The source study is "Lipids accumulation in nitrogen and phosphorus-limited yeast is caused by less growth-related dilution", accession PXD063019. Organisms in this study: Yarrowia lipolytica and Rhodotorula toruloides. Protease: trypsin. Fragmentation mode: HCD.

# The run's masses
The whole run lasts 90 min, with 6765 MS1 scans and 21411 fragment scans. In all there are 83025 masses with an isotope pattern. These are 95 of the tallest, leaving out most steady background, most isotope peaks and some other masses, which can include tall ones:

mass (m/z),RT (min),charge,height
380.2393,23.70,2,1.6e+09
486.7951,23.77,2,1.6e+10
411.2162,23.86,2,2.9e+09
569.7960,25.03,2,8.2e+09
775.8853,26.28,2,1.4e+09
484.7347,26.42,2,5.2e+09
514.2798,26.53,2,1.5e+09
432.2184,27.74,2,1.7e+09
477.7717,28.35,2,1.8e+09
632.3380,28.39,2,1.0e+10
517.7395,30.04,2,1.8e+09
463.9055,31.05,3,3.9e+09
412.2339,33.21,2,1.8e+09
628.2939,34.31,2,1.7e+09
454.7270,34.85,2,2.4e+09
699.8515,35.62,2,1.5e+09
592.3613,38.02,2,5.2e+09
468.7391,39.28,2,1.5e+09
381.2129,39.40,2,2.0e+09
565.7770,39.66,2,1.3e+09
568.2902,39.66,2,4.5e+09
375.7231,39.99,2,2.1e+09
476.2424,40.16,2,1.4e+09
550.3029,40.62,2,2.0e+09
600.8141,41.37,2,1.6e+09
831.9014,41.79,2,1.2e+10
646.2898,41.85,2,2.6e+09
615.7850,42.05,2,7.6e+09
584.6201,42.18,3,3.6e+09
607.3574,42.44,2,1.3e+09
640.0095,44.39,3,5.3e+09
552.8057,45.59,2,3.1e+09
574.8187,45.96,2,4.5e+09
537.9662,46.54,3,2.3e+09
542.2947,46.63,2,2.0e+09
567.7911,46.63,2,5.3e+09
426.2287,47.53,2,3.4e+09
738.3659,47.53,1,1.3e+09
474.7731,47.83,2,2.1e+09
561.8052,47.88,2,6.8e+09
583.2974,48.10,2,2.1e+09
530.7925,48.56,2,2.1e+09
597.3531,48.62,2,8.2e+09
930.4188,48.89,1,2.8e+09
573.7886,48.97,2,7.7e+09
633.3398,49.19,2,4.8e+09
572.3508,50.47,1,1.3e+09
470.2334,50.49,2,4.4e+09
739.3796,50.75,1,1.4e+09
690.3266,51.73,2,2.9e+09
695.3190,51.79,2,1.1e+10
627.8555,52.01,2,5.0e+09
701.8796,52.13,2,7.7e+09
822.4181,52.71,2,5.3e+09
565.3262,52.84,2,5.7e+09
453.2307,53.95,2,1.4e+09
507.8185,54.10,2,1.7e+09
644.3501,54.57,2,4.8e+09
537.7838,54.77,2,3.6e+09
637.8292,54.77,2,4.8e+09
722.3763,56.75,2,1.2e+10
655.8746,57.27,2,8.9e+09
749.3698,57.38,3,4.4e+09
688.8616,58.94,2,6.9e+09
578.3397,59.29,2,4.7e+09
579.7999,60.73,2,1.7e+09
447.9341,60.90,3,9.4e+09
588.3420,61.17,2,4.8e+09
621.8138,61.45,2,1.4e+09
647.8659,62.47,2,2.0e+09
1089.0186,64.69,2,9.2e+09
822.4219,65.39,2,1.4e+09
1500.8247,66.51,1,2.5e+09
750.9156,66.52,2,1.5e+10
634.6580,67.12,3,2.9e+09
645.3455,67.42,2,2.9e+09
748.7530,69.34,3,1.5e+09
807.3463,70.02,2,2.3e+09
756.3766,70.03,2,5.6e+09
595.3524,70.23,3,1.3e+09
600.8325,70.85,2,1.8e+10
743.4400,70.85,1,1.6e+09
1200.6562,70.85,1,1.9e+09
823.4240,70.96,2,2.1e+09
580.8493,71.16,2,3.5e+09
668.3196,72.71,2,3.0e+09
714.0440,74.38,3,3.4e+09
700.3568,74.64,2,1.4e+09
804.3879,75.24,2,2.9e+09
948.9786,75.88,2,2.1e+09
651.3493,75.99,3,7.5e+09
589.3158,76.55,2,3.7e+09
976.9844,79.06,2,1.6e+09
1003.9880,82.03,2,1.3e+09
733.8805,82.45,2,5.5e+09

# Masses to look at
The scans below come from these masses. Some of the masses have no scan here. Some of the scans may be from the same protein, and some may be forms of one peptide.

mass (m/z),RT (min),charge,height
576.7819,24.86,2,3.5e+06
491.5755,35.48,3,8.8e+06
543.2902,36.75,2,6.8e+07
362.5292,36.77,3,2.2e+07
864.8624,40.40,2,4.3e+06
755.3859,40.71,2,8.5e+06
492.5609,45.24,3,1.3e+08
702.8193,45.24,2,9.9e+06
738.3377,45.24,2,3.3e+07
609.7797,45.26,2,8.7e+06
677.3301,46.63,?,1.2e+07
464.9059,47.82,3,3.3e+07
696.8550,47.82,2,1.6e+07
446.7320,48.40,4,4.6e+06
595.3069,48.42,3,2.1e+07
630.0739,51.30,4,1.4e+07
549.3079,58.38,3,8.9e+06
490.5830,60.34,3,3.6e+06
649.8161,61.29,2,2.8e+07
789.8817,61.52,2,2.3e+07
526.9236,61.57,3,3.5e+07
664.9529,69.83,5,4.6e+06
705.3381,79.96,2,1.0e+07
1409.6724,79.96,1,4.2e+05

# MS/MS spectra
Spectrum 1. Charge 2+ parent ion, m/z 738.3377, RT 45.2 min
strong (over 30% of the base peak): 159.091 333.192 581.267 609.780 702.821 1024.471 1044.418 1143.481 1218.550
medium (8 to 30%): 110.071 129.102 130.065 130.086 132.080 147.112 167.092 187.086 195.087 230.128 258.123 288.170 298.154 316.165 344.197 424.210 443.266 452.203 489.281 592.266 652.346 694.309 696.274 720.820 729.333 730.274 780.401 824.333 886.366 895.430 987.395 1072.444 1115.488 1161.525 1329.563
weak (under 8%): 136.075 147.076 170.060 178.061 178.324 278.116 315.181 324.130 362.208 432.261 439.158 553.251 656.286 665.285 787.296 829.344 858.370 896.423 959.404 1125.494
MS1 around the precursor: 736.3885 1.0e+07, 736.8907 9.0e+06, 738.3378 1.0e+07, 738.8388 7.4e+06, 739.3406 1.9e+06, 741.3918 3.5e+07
Top hit: AWGHEDQYGVWK - firm
From: Sidoreflexin (AAT19DRAFT_16278, A0A2T0A692)
Explained peaks:
* 609.780 = y10²⁺
* 333.192 = y2
* 581.267 = y9²⁺
* 1143.481 = b10
* 1024.471 = y8
* 1218.550 = y10
* 159.091 = imm W
* 1044.418 = b9
* 702.821 = y11²⁺
* 147.112 = y1
* 895.430 = y7
* 230.128 = a2
* 258.123 = b2
* 1161.525 = y9
* 424.210 = a4
* 110.071 = imm H
* 1115.488 = a10
* 729.333 = precursor-H2O²⁺
* 489.281 = y4
* 696.274 = b6
* 195.087 = GH internal
* 452.203 = b4
* 780.401 = y6
* 130.086 = y1-NH3
* 167.092 = GH-CO internal
* 129.102 = y1-H2O
* 652.346 = y5
* 987.395 = b8
* 316.165 = y2-NH3
* 824.333 = b7
* 1329.563 = b11
* 694.309 = y11-NH3²⁺
* 324.130 = GHE internal
* 665.285 = b11²⁺
* 315.181 = y2-H2O
* 432.261 = y3
* 136.075 = imm Y
* 959.404 = a8
* 439.158 = GHED internal
* 656.286 = b11-H2O²⁺

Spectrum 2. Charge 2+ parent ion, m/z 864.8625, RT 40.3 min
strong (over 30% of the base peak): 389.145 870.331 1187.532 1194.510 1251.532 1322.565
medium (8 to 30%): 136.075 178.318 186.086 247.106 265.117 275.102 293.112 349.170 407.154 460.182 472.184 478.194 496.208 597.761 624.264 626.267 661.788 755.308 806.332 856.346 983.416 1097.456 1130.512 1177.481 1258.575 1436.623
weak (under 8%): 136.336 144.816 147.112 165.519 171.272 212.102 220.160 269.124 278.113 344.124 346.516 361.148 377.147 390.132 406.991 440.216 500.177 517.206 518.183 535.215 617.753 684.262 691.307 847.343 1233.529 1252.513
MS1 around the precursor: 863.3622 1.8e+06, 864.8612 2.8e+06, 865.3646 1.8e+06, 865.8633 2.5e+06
Top hit: EYNAGPNLDMQM[Oxidation]SDK - firm
From: Glycogen debranching enzyme (FGENESH: predicted gene_2.643, A0A0K3C9R9)
Explained peaks:
* 1251.532 = y11
* 1194.510 = y10
* 389.145 = b3-H2O
* 870.331 = y7
* 1187.532 = y11-CH4SO
* 1322.565 = y12
* 1130.512 = y10-CH4SO
* 407.154 = b3
* 265.117 = a2
* 755.308 = y6
* 460.182 = b4-H2O
* 983.416 = y8
* 597.761 = y10²⁺
* 626.267 = y11²⁺
* 275.102 = b2-H2O
* 496.208 = y4
* 293.112 = b2
* 806.332 = y7-CH4SO
* 624.264 = y5
* 1097.456 = y9
* 349.170 = y3
* 186.086 = NA internal
* 478.194 = b4
* 136.075 = imm Y
* 1258.575 = y12-CH4SO
* 661.788 = y12²⁺
* 1177.481 = y10-NH3
* 1436.623 = y13
* 856.346 = precursor-NH3²⁺
* 1233.529 = b11
* 147.112 = y1
* 535.215 = b5
* 278.113 = YN internal
* 691.307 = y6-CH4SO
* 517.206 = b5-H2O
* 440.216 = PNLD internal
* 518.183 = b5-NH3
* 390.132 = b3-NH3
* 617.753 = y11-NH3²⁺
* 212.102 = PN internal
* 269.124 = GPN internal

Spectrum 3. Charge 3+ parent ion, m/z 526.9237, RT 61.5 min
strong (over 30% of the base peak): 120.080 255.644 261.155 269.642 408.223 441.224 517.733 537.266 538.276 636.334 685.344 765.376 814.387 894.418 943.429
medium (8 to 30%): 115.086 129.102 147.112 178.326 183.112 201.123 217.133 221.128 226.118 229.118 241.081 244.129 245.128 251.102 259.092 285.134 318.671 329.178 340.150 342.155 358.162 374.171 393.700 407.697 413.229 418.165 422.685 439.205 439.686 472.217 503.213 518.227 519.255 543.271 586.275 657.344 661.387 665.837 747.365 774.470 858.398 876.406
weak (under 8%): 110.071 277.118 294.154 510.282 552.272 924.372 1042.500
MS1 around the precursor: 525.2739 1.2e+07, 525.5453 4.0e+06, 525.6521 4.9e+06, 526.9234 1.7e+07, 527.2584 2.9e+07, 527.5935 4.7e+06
Top hit: FHGVPFEEVEFNK - firm
From: Sidoreflexin (AAT19DRAFT_16278, A0A2T0A692)
Explained peaks:
* 765.376 = y6
* 537.266 = y4
* 441.224 = b4
* 636.334 = y5
* 685.344 = b6
* 120.080 = imm F
* 943.429 = b8
* 408.223 = y3
* 538.276 = b5
* 814.387 = b7
* 894.418 = y7
* 261.155 = y2
* 269.642 = b5²⁺
* 342.155 = b3
* 129.102 = y1-H2O
* 519.255 = y4-H2O
* 876.406 = y7-H2O
* 407.697 = b7²⁺
* 747.365 = y6-H2O
* 413.229 = a4
* 285.134 = b2
* 358.162 = EEV internal
* 472.217 = b8²⁺
* 229.118 = EV internal
* 374.171 = PFE internal
* 147.112 = y1
* 245.128 = PF internal
* 201.123 = EV-CO internal
* 340.150 = EEV-H2O internal
* 318.671 = y5²⁺
* 217.133 = PF-CO internal
* 503.213 = PFEE internal
* 244.129 = y2-NH3
* 241.081 = EE-H2O internal
* 586.275 = b10²⁺
* 259.092 = EE internal
* 277.118 = FE internal
* 110.071 = imm H
* 510.282 = a5
* 1042.500 = b9
* 294.154 = HGV internal

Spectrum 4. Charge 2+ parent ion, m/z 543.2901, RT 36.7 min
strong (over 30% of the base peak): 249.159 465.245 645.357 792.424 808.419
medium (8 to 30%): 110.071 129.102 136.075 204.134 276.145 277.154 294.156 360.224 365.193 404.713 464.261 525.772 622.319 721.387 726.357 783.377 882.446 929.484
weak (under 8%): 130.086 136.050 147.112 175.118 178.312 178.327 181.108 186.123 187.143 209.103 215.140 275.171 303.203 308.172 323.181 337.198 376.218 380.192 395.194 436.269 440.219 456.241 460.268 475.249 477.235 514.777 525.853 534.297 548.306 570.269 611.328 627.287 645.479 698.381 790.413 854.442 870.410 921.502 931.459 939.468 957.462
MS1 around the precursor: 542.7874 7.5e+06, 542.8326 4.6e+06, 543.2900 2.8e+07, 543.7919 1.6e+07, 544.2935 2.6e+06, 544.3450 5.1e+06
Top hit: GVHAVFDGVGK - firm
From: Probable quinone oxidoreductase (FGENESH: predicted gene_4.134, A0A0K3CD40)
Explained peaks:
* 465.245 = y9²⁺
* 792.424 = y8
* 294.156 = b3
* 721.387 = y7
* 204.134 = y2
* 110.071 = imm H
* 365.193 = b4
* 360.224 = y4
* 622.319 = y6
* 129.102 = a2
* 276.145 = b3-H2O
* 726.357 = b7
* 464.261 = b5
* 783.377 = b8
* 929.484 = y9
* 882.446 = b9
* 209.103 = HA internal
* 147.112 = y1
* 456.241 = y9-H2O²⁺
* 130.086 = y1-NH3
* 186.123 = y2-H2O
* 337.198 = a4
* 514.777 = y10²⁺
* 939.468 = b10
* 475.249 = y5
* 308.172 = VHA internal
* 181.108 = HA-CO internal
* 611.328 = b6
* 436.269 = a5
* 303.203 = y3

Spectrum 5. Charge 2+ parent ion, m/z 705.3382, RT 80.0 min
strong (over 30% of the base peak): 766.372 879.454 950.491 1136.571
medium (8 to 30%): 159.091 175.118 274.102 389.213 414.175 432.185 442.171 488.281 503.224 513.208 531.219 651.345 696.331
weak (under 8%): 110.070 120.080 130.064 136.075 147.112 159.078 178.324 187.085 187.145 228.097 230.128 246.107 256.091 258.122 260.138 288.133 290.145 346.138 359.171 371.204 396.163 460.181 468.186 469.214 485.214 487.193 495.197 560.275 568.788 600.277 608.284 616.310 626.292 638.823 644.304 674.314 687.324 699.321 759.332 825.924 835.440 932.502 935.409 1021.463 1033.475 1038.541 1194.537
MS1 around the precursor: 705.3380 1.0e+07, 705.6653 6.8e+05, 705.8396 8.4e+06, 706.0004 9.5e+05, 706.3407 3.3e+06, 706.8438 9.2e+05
Top hit: N[Deamidated]GTWALDYVVDR - firm
From: Glycogen debranching enzyme (FGENESH: predicted gene_2.643, A0A0K3C9R9)
Explained peaks:
* 950.491 = y8
* 879.454 = y7
* 766.372 = y6
* 1136.571 = y9
* 651.345 = y5
* 159.091 = imm W
* 513.208 = b5-H2O
* 442.171 = b4-H2O
* 696.331 = precursor-H2O²⁺
* 531.219 = b5
* 274.102 = b3
* 175.118 = y1
* 389.213 = y3
* 488.281 = y4
* 503.224 = a5
* 432.185 = a4
* 626.292 = b6-H2O
* 290.145 = y2
* 288.133 = TW internal
* 460.181 = b4
* 568.788 = y9²⁺
* 260.138 = TW-CO internal
* 256.091 = b3-H2O
* 258.122 = WA internal
* 644.304 = b6
* 560.275 = y9-NH3²⁺
* 246.107 = a3
* 638.823 = y11-H2O²⁺
* 1021.463 = b9
* 359.171 = TWA internal
* 759.332 = b7
* 230.128 = WA-CO internal
* 136.075 = imm Y
* 616.310 = a6
* 371.204 = y3-H2O
* 159.078 = GT internal

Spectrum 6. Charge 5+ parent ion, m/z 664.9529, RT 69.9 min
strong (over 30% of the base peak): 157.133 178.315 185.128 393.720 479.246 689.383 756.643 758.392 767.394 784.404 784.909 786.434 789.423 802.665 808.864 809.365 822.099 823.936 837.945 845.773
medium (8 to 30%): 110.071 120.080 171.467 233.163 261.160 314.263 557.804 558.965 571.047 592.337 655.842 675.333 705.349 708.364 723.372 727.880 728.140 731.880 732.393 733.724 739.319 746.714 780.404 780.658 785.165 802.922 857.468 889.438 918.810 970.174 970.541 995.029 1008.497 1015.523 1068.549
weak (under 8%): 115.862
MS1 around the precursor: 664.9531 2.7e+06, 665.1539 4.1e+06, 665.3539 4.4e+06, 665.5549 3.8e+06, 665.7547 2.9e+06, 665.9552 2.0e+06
Top hit: LALDGPPHSPHPLSNLPNGLDHALAPPLSSGTK - firm
From: Protein kinase-like domain-containing protein (AAT19DRAFT_14180, A0A2T0AAX0)
Explained peaks:
* 837.945 = y17²⁺
* 786.434 = y8
* 767.394 = b15²⁺
* 845.773 = b25³⁺
* 823.936 = b16²⁺
* 689.383 = y7
* 157.133 = a2
* 185.128 = b2
* 822.099 = b24³⁺
* 479.246 = y5
* 393.720 = y8²⁺
* 784.404 = b23³⁺
* 758.392 = b15-H2O²⁺
* 789.423 = y16²⁺
* 857.468 = y9
* 995.029 = y20²⁺
* 970.541 = y10
* 970.174 = y29³⁺
* 1008.497 = y30³⁺
* 780.404 = y16-H2O²⁺
* 558.965 = y17³⁺
* 732.393 = y15²⁺
* 733.724 = y22³⁺
* 592.337 = y6
* 918.810 = y27³⁺
* 110.071 = imm H

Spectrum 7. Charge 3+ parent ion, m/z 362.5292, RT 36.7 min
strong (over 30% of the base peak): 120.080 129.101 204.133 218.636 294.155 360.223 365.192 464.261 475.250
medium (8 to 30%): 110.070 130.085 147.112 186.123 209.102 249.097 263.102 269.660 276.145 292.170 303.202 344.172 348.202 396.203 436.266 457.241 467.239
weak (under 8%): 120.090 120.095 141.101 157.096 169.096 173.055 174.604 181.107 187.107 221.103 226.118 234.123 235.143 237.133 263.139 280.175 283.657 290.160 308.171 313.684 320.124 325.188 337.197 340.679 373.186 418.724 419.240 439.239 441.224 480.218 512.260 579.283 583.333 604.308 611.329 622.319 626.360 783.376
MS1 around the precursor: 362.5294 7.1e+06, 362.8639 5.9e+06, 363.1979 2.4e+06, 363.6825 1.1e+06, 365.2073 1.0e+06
Same neutral mass as scan 4, in a different charge state and at about the same time. The peaks in common include scan 4's b6, b8, y1, y2, y3, y4, y5 and y6.
Top hit: GVHAVFDGVGK - firm
From: Probable quinone oxidoreductase (FGENESH: predicted gene_4.134, A0A0K3CD40)
Explained peaks:
* 120.080 = imm F
* 204.133 = y2
* 365.192 = b4
* 360.223 = y4
* 129.101 = a2
* 475.250 = y5
* 464.261 = b5
* 294.155 = b3
* 110.070 = imm H
* 457.241 = y5-H2O
* 186.123 = y2-H2O
* 147.112 = y1
* 436.266 = a5
* 303.202 = y3
* 209.102 = HA internal
* 276.145 = b3-H2O
* 130.085 = y1-NH3
* 263.102 = FD internal
* 611.329 = b6
* 622.319 = y6
* 308.171 = VHA internal
* 337.197 = a4
* 604.308 = y6-H2O
* 187.107 = y2-NH3
* 783.376 = b8
* 157.096 = b2
* 583.333 = a6
* 181.107 = HA-CO internal
* 173.055 = DG internal
* 237.133 = VH internal
* 320.124 = FDG internal

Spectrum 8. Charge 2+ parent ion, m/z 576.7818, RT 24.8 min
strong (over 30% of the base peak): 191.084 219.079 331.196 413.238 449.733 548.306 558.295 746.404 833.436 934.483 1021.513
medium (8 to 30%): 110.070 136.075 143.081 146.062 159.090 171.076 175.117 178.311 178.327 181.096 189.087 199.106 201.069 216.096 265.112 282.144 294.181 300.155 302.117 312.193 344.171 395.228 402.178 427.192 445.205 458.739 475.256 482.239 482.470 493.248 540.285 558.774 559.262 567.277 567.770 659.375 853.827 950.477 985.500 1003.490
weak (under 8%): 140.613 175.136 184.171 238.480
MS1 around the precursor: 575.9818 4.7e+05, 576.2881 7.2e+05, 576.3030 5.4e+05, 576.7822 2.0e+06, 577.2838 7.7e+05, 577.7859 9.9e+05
Top hit: MSTSSTNLPSK - good
From: Probable quinone oxidoreductase (FGENESH: predicted gene_4.134, A0A0K3CD40)
Explained peaks:
* 934.483 = y9
* 1021.513 = y10
* 331.196 = y3
* 833.436 = y8
* 746.404 = y7
* 219.079 = b2
* 191.084 = a2
* 458.739 = y9-H2O²⁺
* 659.375 = y6
* 302.117 = b3-H2O
* 567.770 = precursor-H2O²⁺
* 171.076 = ST-H2O internal
* 216.096 = TN internal
* 189.087 = ST internal
* 201.069 = b2-H2O

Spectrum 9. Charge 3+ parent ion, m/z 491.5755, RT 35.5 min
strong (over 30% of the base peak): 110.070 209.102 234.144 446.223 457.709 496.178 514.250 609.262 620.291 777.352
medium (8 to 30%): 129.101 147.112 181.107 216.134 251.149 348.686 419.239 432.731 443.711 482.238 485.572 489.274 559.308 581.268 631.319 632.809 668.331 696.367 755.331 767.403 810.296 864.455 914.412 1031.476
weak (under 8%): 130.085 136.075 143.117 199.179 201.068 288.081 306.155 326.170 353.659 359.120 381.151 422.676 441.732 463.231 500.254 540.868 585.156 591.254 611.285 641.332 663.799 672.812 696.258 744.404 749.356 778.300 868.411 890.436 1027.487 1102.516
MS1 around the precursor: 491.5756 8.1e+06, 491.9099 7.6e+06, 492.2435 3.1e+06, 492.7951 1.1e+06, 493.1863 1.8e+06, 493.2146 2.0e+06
Top hit: HAGDDLPAHLPDSK - firm
From: Uncharacterized protein (FGENESH: predicted gene_4.153, A0A0K3CH52)
Explained peaks:
* 234.144 = y2
* 457.709 = b9²⁺
* 620.291 = b12²⁺
* 110.070 = imm H
* 496.178 = b5
* 609.262 = b6
* 514.250 = b10²⁺
* 777.352 = b8
* 446.223 = y4
* 209.102 = b2
* 432.731 = y8²⁺
* 864.455 = y8
* 489.274 = y9²⁺
* 129.101 = y1-H2O
* 559.308 = y5
* 767.403 = y7
* 696.367 = y6
* 348.686 = y6²⁺
* 147.112 = y1
* 668.331 = y13²⁺
* 181.107 = a2
* 216.134 = y2-H2O
* 485.572 = precursor-H2O³⁺
* 581.268 = a6
* 632.809 = y12²⁺
* 419.239 = LPAH internal
* 631.319 = PAHLPD internal
* 251.149 = HL internal
* 914.412 = b9
* 130.085 = y1-NH3
* 381.151 = b4
* 1027.487 = b10
* 749.356 = a8
* 306.155 = PAH internal
* 353.659 = b7²⁺
* 288.081 = GDD internal
* 463.231 = HLPD internal
* 359.120 = AGDD internal
* 326.170 = DLP internal
* 611.285 = b12-H2O²⁺
* 591.254 = b6-H2O
* 663.799 = b13²⁺

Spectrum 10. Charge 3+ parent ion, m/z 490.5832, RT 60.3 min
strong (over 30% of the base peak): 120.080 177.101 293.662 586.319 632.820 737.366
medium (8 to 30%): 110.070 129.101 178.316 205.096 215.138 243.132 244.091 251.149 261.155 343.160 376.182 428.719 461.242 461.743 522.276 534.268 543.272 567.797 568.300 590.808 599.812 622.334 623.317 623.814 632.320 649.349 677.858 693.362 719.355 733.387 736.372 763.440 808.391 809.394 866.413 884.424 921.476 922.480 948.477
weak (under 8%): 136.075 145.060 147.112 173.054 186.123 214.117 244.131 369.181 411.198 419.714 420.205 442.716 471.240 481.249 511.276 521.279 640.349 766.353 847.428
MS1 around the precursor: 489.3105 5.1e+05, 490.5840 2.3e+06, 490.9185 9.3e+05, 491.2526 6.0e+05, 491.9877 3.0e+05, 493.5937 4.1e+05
Top hit: N[Deamidated]GVLHTNFPLDGGK - firm
From: Glycogen debranching enzyme (FGENESH: predicted gene_2.643, A0A0K3C9R9)
Explained peaks:
* 586.319 = y6
* 120.080 = imm F
* 293.662 = y6²⁺
* 884.424 = b8
* 677.858 = y13²⁺
* 261.155 = y3
* 376.182 = y4
* 649.349 = y12²⁺
* 599.812 = y11²⁺
* 543.272 = y10²⁺
* 623.317 = b6
* 948.477 = y9
* 866.413 = b8-H2O
* 129.101 = y1-H2O
* 733.387 = y7
* 590.808 = y11-H2O²⁺
* 251.149 = LH internal
* 534.268 = y10-H2O²⁺
* 343.160 = LDGG internal
* 110.070 = imm H
* 147.112 = y1
* 186.123 = y2-H2O
* 847.428 = y8
* 145.060 = a2
* 640.349 = y12-H2O²⁺
* 173.054 = b2
* 442.716 = b8²⁺
* 369.181 = b7²⁺
* 244.131 = a3

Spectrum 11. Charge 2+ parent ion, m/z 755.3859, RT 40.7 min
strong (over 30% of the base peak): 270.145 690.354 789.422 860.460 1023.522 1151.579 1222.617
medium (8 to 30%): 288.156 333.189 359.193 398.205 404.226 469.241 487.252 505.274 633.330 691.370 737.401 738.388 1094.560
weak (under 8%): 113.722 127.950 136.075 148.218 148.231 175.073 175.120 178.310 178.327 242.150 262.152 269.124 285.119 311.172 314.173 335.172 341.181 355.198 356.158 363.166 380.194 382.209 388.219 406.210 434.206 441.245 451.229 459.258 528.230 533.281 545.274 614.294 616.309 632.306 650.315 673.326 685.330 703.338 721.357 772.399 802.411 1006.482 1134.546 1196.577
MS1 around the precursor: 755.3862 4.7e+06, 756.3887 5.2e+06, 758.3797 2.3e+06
Top hit: SSIAGAYAVGQTAASR - firm
From: Sidoreflexin (AAT19DRAFT_16278, A0A2T0A692)
Explained peaks:
* 1023.522 = y10
* 690.354 = y7
* 1151.579 = y12
* 860.460 = y9
* 789.422 = y8
* 1222.617 = y13
* 270.145 = b3-H2O
* 1094.560 = y11
* 288.156 = b3
* 469.241 = b6-H2O
* 505.274 = y5
* 633.330 = y6
* 359.193 = b4
* 333.189 = y3
* 487.252 = b6
* 404.226 = y4
* 398.205 = b5-H2O
* 175.120 = y1
* 363.166 = AGAY internal
* 632.306 = b7-H2O
* 262.152 = y2
* 616.309 = y6-NH3
* 136.075 = imm Y
* 703.338 = b8-H2O
* 721.357 = b8
* 650.315 = b7
* 242.150 = IAG internal
* 673.326 = y7-NH3
* 459.258 = a6
* 802.411 = b9-H2O
* 175.073 = b2
* 772.399 = y8-NH3
* 1134.546 = y12-NH3
* 341.181 = b4-H2O

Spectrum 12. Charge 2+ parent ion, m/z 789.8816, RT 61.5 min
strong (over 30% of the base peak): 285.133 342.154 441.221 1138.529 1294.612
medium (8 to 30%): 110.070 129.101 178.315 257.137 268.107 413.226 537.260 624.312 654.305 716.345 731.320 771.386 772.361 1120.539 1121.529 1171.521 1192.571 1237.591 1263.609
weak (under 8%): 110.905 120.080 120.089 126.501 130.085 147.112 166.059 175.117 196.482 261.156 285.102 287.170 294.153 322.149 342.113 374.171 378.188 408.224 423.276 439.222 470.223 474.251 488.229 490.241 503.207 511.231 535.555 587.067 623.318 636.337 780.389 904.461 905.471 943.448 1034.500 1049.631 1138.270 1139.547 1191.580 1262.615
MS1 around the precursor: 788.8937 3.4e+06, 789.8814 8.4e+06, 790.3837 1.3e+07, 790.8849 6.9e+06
The same neutral mass as scan 3, in a different charge state and at about the same time. The peaks in common include that scan's b3, b4, b8, y1, y2, y3, y4 and y5.
Top hit: FHGVPFEEVEFNK - firm
From: Sidoreflexin (AAT19DRAFT_16278, A0A2T0A692)
Explained peaks:
* 1138.529 = y9
* 285.133 = b2
* 342.154 = b3
* 1294.612 = y11
* 441.221 = b4
* 1121.529 = y9-NH3
* 413.226 = a4
* 1120.539 = y9-H2O
* 731.320 = PFEEVE internal
* 716.345 = y12²⁺
* 537.260 = y4
* 1237.591 = y10
* 257.137 = a2
* 129.101 = y1-H2O
* 110.070 = imm H
* 1171.521 = b10
* 503.207 = PFEE internal
* 120.080 = imm F
* 408.224 = y3
* 943.448 = b8
* 636.337 = y5
* 261.156 = y2
* 130.085 = y1-NH3
* 147.112 = y1
* 294.153 = HGV internal
* 374.171 = PFE internal

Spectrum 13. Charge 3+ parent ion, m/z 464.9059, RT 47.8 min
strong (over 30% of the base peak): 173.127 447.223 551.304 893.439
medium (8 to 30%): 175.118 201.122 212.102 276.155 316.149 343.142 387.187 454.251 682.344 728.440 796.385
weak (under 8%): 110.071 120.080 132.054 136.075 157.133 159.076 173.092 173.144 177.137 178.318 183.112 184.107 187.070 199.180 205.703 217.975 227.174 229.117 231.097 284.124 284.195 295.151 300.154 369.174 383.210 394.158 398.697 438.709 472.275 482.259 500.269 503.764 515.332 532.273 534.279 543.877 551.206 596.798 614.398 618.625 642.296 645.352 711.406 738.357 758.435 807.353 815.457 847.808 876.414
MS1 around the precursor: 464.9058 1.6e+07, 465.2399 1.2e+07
Top hit: SLDAIPNMPAAHR - firm
From: Protein kinase-like domain-containing protein (AAT19DRAFT_14180, A0A2T0AAX0)
Explained peaks:
* 173.127 = a2
* 551.304 = y5
* 447.223 = y8²⁺
* 893.439 = y8
* 212.102 = PN internal
* 682.344 = y6
* 201.122 = b2
* 796.385 = y7
* 387.187 = b4
* 343.142 = PNM internal
* 316.149 = b3
* 454.251 = y4
* 276.155 = y5²⁺
* 175.118 = y1
* 438.709 = y8-NH3²⁺
* 300.154 = LDA internal
* 187.070 = DA internal
* 503.764 = y9²⁺
* 369.174 = b4-H2O
* 500.269 = b5
* 383.210 = y3
* 876.414 = y8-NH3
* 482.259 = b5-H2O
* 596.798 = y11²⁺
* 472.275 = a5
* 398.697 = y7²⁺
* 534.279 = y5-NH3
* 295.151 = y2-NH3
* 159.076 = DA-CO internal
* 229.117 = LD internal
* 183.112 = b2-H2O
* 184.107 = PN-CO internal
* 110.071 = imm H

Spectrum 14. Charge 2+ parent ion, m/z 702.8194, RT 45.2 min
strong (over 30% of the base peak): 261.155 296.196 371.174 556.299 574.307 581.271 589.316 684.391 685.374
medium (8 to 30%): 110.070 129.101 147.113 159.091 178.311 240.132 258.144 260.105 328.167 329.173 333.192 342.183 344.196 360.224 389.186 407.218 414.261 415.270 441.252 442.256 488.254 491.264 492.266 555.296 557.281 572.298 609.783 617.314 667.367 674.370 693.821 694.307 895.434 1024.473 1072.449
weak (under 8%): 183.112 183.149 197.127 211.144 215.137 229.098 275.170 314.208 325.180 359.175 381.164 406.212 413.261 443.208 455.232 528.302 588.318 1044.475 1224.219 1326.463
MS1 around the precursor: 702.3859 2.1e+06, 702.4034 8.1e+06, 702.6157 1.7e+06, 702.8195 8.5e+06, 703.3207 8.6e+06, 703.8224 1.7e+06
Against scan 1, the neutral mass is about 71.04 Da lighter. The two peak together, so the shorter may have broken off the longer in the ion source. The peaks in common include scan 1's y1, y2, y7, y8, y9²⁺ and y10²⁺. Shifted by that mass: scan 1's b4 to 381.164 (b3 here), b10 to 1072.449 (b9 here).
Top hit: WGHEDQYGVWK - firm
From: Sidoreflexin (AAT19DRAFT_16278, A0A2T0A692)
Explained peaks:
* 581.271 = y9²⁺
* 333.192 = y2
* 694.307 = precursor-NH3²⁺
* 1024.473 = y8
* 129.101 = y1-H2O
* 609.783 = y10²⁺
* 159.091 = imm W
* 895.434 = y7
* 693.821 = precursor-H2O²⁺
* 147.113 = y1
* 110.070 = imm H
* 1072.449 = b9
* 381.164 = b3

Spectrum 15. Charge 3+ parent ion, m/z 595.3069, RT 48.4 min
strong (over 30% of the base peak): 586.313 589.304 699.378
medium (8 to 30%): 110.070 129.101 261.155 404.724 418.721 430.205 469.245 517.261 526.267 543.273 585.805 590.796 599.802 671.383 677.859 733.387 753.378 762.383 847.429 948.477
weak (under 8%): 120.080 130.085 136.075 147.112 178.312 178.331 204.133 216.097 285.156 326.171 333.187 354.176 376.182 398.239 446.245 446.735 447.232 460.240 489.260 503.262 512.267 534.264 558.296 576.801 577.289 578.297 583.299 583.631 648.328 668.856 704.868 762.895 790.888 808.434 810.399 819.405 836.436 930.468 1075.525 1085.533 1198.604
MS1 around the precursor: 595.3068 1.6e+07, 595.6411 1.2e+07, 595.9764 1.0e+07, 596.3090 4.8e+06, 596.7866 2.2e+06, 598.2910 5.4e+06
Relative to scan 10, the neutral mass is about 314.17 Da heavier. Recurring here: that scan's y3, y4, y6, y7, y8, y9, y10²⁺ and y13²⁺. Moved by the same mass, divided by the ion's charge: scan 10's b7²⁺ to 526.267 (b10²⁺ here), b8 to 1198.604 (b11 here), b8²⁺ to 599.802 (b11²⁺ here).
Top hit: ASRN[Deamidated]GVLHTNFPLDGGK - firm
From: Glycogen debranching enzyme (FGENESH: predicted gene_2.643, A0A0K3C9R9)
Explained peaks:
* 589.304 = precursor-H2O³⁺
* 699.378 = b7
* 586.313 = y6
* 261.155 = y3
* 948.477 = y9
* 110.070 = imm H
* 599.802 = b11²⁺
* 418.721 = b8²⁺
* 762.383 = b14²⁺
* 526.267 = b10²⁺
* 847.429 = y8
* 430.205 = b4
* 469.245 = b9²⁺
* 733.387 = y7
* 129.101 = y1-H2O
* 590.796 = b11-H2O²⁺
* 543.273 = y10²⁺
* 517.261 = b10-H2O²⁺
* 753.378 = b14-H2O²⁺
* 677.859 = y13²⁺
* 671.383 = a7
* 147.112 = y1
* 819.405 = b16²⁺
* 376.182 = y4
* 836.436 = b8
* 534.264 = y10-H2O²⁺
* 130.085 = y1-NH3
* 204.133 = y2
* 326.171 = PLD internal
* 120.080 = imm F
* 1085.533 = y10
* 668.856 = y13-H2O²⁺
* 704.868 = b13²⁺
* 1198.604 = b11
* 790.888 = b15²⁺
* 810.399 = b16-H2O²⁺
* 460.240 = b9-H2O²⁺
* 648.328 = b12²⁺
* 216.097 = TN internal
* 489.260 = y5
* 930.468 = y9-H2O

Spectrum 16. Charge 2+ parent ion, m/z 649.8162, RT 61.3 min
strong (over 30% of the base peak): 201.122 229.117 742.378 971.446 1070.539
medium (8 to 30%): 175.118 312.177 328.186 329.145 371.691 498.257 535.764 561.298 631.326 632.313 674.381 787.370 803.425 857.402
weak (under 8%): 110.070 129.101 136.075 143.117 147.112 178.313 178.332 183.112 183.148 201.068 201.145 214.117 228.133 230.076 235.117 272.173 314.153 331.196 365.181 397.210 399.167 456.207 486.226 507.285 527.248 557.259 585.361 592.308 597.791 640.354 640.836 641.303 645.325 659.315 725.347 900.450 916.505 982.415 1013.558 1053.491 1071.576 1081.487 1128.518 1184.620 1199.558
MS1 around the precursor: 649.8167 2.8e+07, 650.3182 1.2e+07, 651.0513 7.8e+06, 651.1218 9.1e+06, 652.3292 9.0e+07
Top hit: DIVNDPFWHR - firm
From: Uncharacterized protein (FGENESH: predicted gene_4.153, A0A0K3CH52)
Explained peaks:
* 742.378 = y5
* 201.122 = a2
* 971.446 = y7
* 229.117 = b2
* 535.764 = y8²⁺
* 175.118 = y1
* 857.402 = y6
* 371.691 = y5²⁺
* 329.145 = VND internal
* 312.177 = y2
* 498.257 = y3
* 328.186 = b3
* 486.226 = y7²⁺
* 641.303 = precursor-NH3²⁺
* 645.325 = y4
* 527.248 = y8-NH3²⁺
* 214.117 = VN internal
* 592.308 = y9²⁺
* 1053.491 = y8-NH3
* 557.259 = b5
* 110.070 = imm H
* 725.347 = y5-NH3
* 230.076 = ND internal

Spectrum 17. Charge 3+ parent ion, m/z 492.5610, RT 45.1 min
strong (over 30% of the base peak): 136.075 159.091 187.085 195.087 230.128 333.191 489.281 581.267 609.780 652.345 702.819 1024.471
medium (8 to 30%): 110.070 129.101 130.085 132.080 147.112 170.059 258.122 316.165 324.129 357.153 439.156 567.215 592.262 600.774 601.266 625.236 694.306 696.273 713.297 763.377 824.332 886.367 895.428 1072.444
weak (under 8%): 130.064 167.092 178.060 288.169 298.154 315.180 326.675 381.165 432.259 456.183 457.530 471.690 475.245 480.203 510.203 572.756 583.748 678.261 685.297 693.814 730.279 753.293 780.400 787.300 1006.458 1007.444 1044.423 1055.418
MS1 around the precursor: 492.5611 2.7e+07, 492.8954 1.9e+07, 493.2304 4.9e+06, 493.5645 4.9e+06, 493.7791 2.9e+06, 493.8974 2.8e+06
The same neutral mass as scan 1, in a different charge state and at about the same time. Recurring here: that scan's y4, y5, y6, y7, y8, y9²⁺, y10²⁺ and y11²⁺.
Top hit: AWGHEDQYGVWK - firm
From: Sidoreflexin (AAT19DRAFT_16278, A0A2T0A692)
Explained peaks:
* 609.780 = y10²⁺
* 489.281 = y4
* 333.191 = y2
* 702.819 = y11²⁺
* 159.091 = imm W
* 581.267 = y9²⁺
* 230.128 = a2
* 136.075 = imm Y
* 1024.471 = y8
* 195.087 = GH internal
* 652.345 = y5
* 694.306 = y11-NH3²⁺
* 824.332 = b7
* 601.266 = y10-NH3²⁺
* 147.112 = y1
* 258.122 = b2
* 895.428 = y7
* 763.377 = y6-NH3
* 129.101 = y1-H2O
* 439.156 = GHED internal
* 696.273 = b6
* 600.774 = y10-H2O²⁺
* 324.129 = GHE internal
* 130.085 = y1-NH3
* 316.165 = y2-NH3
* 110.070 = imm H
* 167.092 = GH-CO internal
* 381.165 = WGH internal
* 432.259 = y3
* 1044.423 = b9
* 780.400 = y6
* 693.814 = y11-H2O²⁺
* 1007.444 = y8-NH3
* 572.756 = y9-NH3²⁺
* 315.180 = y2-H2O
* 1006.458 = y8-H2O
* 326.675 = y5²⁺
* 678.261 = b6-H2O

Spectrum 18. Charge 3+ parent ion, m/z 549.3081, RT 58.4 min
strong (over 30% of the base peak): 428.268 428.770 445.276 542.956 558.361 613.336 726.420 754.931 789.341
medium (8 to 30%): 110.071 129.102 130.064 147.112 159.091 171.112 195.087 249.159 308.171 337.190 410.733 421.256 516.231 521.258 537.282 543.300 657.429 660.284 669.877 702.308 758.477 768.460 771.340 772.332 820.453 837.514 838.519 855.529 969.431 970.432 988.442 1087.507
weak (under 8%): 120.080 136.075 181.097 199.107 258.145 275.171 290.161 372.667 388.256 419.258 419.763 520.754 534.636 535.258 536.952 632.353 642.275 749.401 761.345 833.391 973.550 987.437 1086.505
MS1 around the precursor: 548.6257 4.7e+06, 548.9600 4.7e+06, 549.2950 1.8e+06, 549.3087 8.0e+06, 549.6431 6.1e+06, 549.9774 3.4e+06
Top hit: HGLIPNLLDSGRTPR - good
From: Glycogen debranching enzyme (FGENESH: predicted gene_2.643, A0A0K3C9R9)
Explained peaks:
* 754.931 = y14²⁺
* 613.336 = y11²⁺
* 726.420 = y13²⁺
* 110.071 = imm H
* 669.877 = y12²⁺
* 337.190 = y6²⁺
* 195.087 = b2
* 421.256 = b4
* 308.171 = b3
* 290.161 = b3-H2O
* 973.550 = b9
* 632.353 = b6
Probably mixed in: KEEEWSPTVLGLQK [z=3] - y1 147.112, b2 258.145, y2 275.171, y3 388.256, y4 445.276, b4 516.231, y5 558.361, y6 657.429, b5 702.308, y7 758.477, b6 789.341, y8 855.529, b8 987.437, b9 1086.505

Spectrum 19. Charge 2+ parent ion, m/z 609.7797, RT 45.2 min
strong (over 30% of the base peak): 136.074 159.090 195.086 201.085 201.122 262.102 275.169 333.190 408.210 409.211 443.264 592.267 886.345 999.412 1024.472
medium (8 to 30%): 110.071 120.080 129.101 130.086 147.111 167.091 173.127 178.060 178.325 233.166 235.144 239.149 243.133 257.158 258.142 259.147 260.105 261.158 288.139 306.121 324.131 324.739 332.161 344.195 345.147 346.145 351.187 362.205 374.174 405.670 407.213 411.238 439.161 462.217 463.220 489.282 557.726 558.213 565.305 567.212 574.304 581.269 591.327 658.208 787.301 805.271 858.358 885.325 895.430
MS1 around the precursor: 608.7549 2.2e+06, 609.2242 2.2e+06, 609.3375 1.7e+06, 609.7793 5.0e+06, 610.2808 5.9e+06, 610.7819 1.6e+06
Relative to scan 14, this peptide measures about 186.08 Da lighter. The two peak together, so the shorter may have broken off the longer in the ion source. Shared peaks include that scan's y1, y2, y7, y8 and y9²⁺. Moved by the same mass: that scan's b3 to 195.086 (b2 here).
Top hit: GHEDQYGVWK - firm
From: Sidoreflexin (AAT19DRAFT_16278, A0A2T0A692)
Explained peaks:
* 195.086 = b2
* 1024.472 = y8
* 159.090 = imm W
* 333.190 = y2
* 136.074 = imm Y
* 895.430 = y7
* 147.111 = y1
* 129.101 = y1-H2O
* 167.091 = a2
* 581.269 = y9²⁺
* 787.301 = b7
* 567.212 = b5
* 324.131 = b3
* 489.282 = y4
* 130.086 = y1-NH3
* 306.121 = b3-H2O
* 110.071 = imm H
* 439.161 = b4

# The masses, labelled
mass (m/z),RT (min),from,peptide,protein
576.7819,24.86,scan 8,MSTSSTNLPSK,Probable quinone oxidoreductase (A0A0K3CD40)
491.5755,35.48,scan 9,HAGDDLPAHLPDSK,Uncharacterized protein (A0A0K3CH52)
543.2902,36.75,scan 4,GVHAVFDGVGK,Probable quinone oxidoreductase (A0A0K3CD40)
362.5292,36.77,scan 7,GVHAVFDGVGK,Probable quinone oxidoreductase (A0A0K3CD40)
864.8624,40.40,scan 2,EYNAGPNLDMQM[Oxidation]SDK,Glycogen debranching enzyme (A0A0K3C9R9)
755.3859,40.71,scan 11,SSIAGAYAVGQTAASR,Sidoreflexin (A0A2T0A692)
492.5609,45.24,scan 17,AWGHEDQYGVWK,Sidoreflexin (A0A2T0A692)
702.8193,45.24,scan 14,WGHEDQYGVWK,Sidoreflexin (A0A2T0A692)
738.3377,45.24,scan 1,AWGHEDQYGVWK,Sidoreflexin (A0A2T0A692)
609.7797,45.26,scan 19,GHEDQYGVWK,Sidoreflexin (A0A2T0A692)
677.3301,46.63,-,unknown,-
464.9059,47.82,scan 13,SLDAIPNMPAAHR,Protein kinase-like domain-containing protein (A0A2T0AAX0)
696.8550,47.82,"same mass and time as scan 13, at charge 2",SLDAIPNMPAAHR,Protein kinase-like domain-containing protein (A0A2T0AAX0)
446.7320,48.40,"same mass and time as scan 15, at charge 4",ASRN[Deamidated]GVLHTNFPLDGGK,Glycogen debranching enzyme (A0A0K3C9R9)
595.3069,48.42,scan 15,ASRN[Deamidated]GVLHTNFPLDGGK,Glycogen debranching enzyme (A0A0K3C9R9)
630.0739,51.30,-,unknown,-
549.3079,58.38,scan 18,HGLIPNLLDSGRTPR,Glycogen debranching enzyme (A0A0K3C9R9)
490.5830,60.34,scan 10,N[Deamidated]GVLHTNFPLDGGK,Glycogen debranching enzyme (A0A0K3C9R9)
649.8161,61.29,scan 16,DIVNDPFWHR,Uncharacterized protein (A0A0K3CH52)
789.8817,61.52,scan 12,FHGVPFEEVEFNK,Sidoreflexin (A0A2T0A692)
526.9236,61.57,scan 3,FHGVPFEEVEFNK,Sidoreflexin (A0A2T0A692)
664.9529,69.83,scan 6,LALDGPPHSPHPLSNLPNGLDHALAPPLSSGTK,Protein kinase-like domain-containing protein (A0A2T0AAX0)
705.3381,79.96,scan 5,N[Deamidated]GTWALDYVVDR,Glycogen debranching enzyme (A0A0K3C9R9)
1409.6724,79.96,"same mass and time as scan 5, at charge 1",N[Deamidated]GTWALDYVVDR,Glycogen debranching enzyme (A0A0K3C9R9)

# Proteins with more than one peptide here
- Scans 1, 3, 11, 12, 14, 17 and 19: 5 peptides of Sidoreflexin (AAT19DRAFT_16278, A0A2T0A692). These scans cover residues 75-86, 248-263 and 334-346 of its 348 residues.
- Scans 2, 5, 10, 15 and 18: 5 peptides of Glycogen debranching enzyme (FGENESH: predicted gene_2.643, A0A0K3C9R9). These scans cover residues 88-104, 1022-1033, 1178-1192 and 1268-1282 of its 1598 residues.
- Scans 4, 7 and 8: 2 peptides of Probable quinone oxidoreductase (FGENESH: predicted gene_4.134, A0A0K3CD40). These scans cover residues 34-44 and 255-265 of its 373 residues.
- Scans 6 and 13: 2 peptides of Protein kinase-like domain-containing protein (AAT19DRAFT_14180, A0A2T0AAX0). These scans cover residues 497-509 and 554-586 of its 798 residues.
- Scans 9 and 16: 2 peptides of Uncharacterized protein (FGENESH: predicted gene_4.153, A0A0K3CH52). These scans cover residues 28-41 and 134-143 of its 236 residues.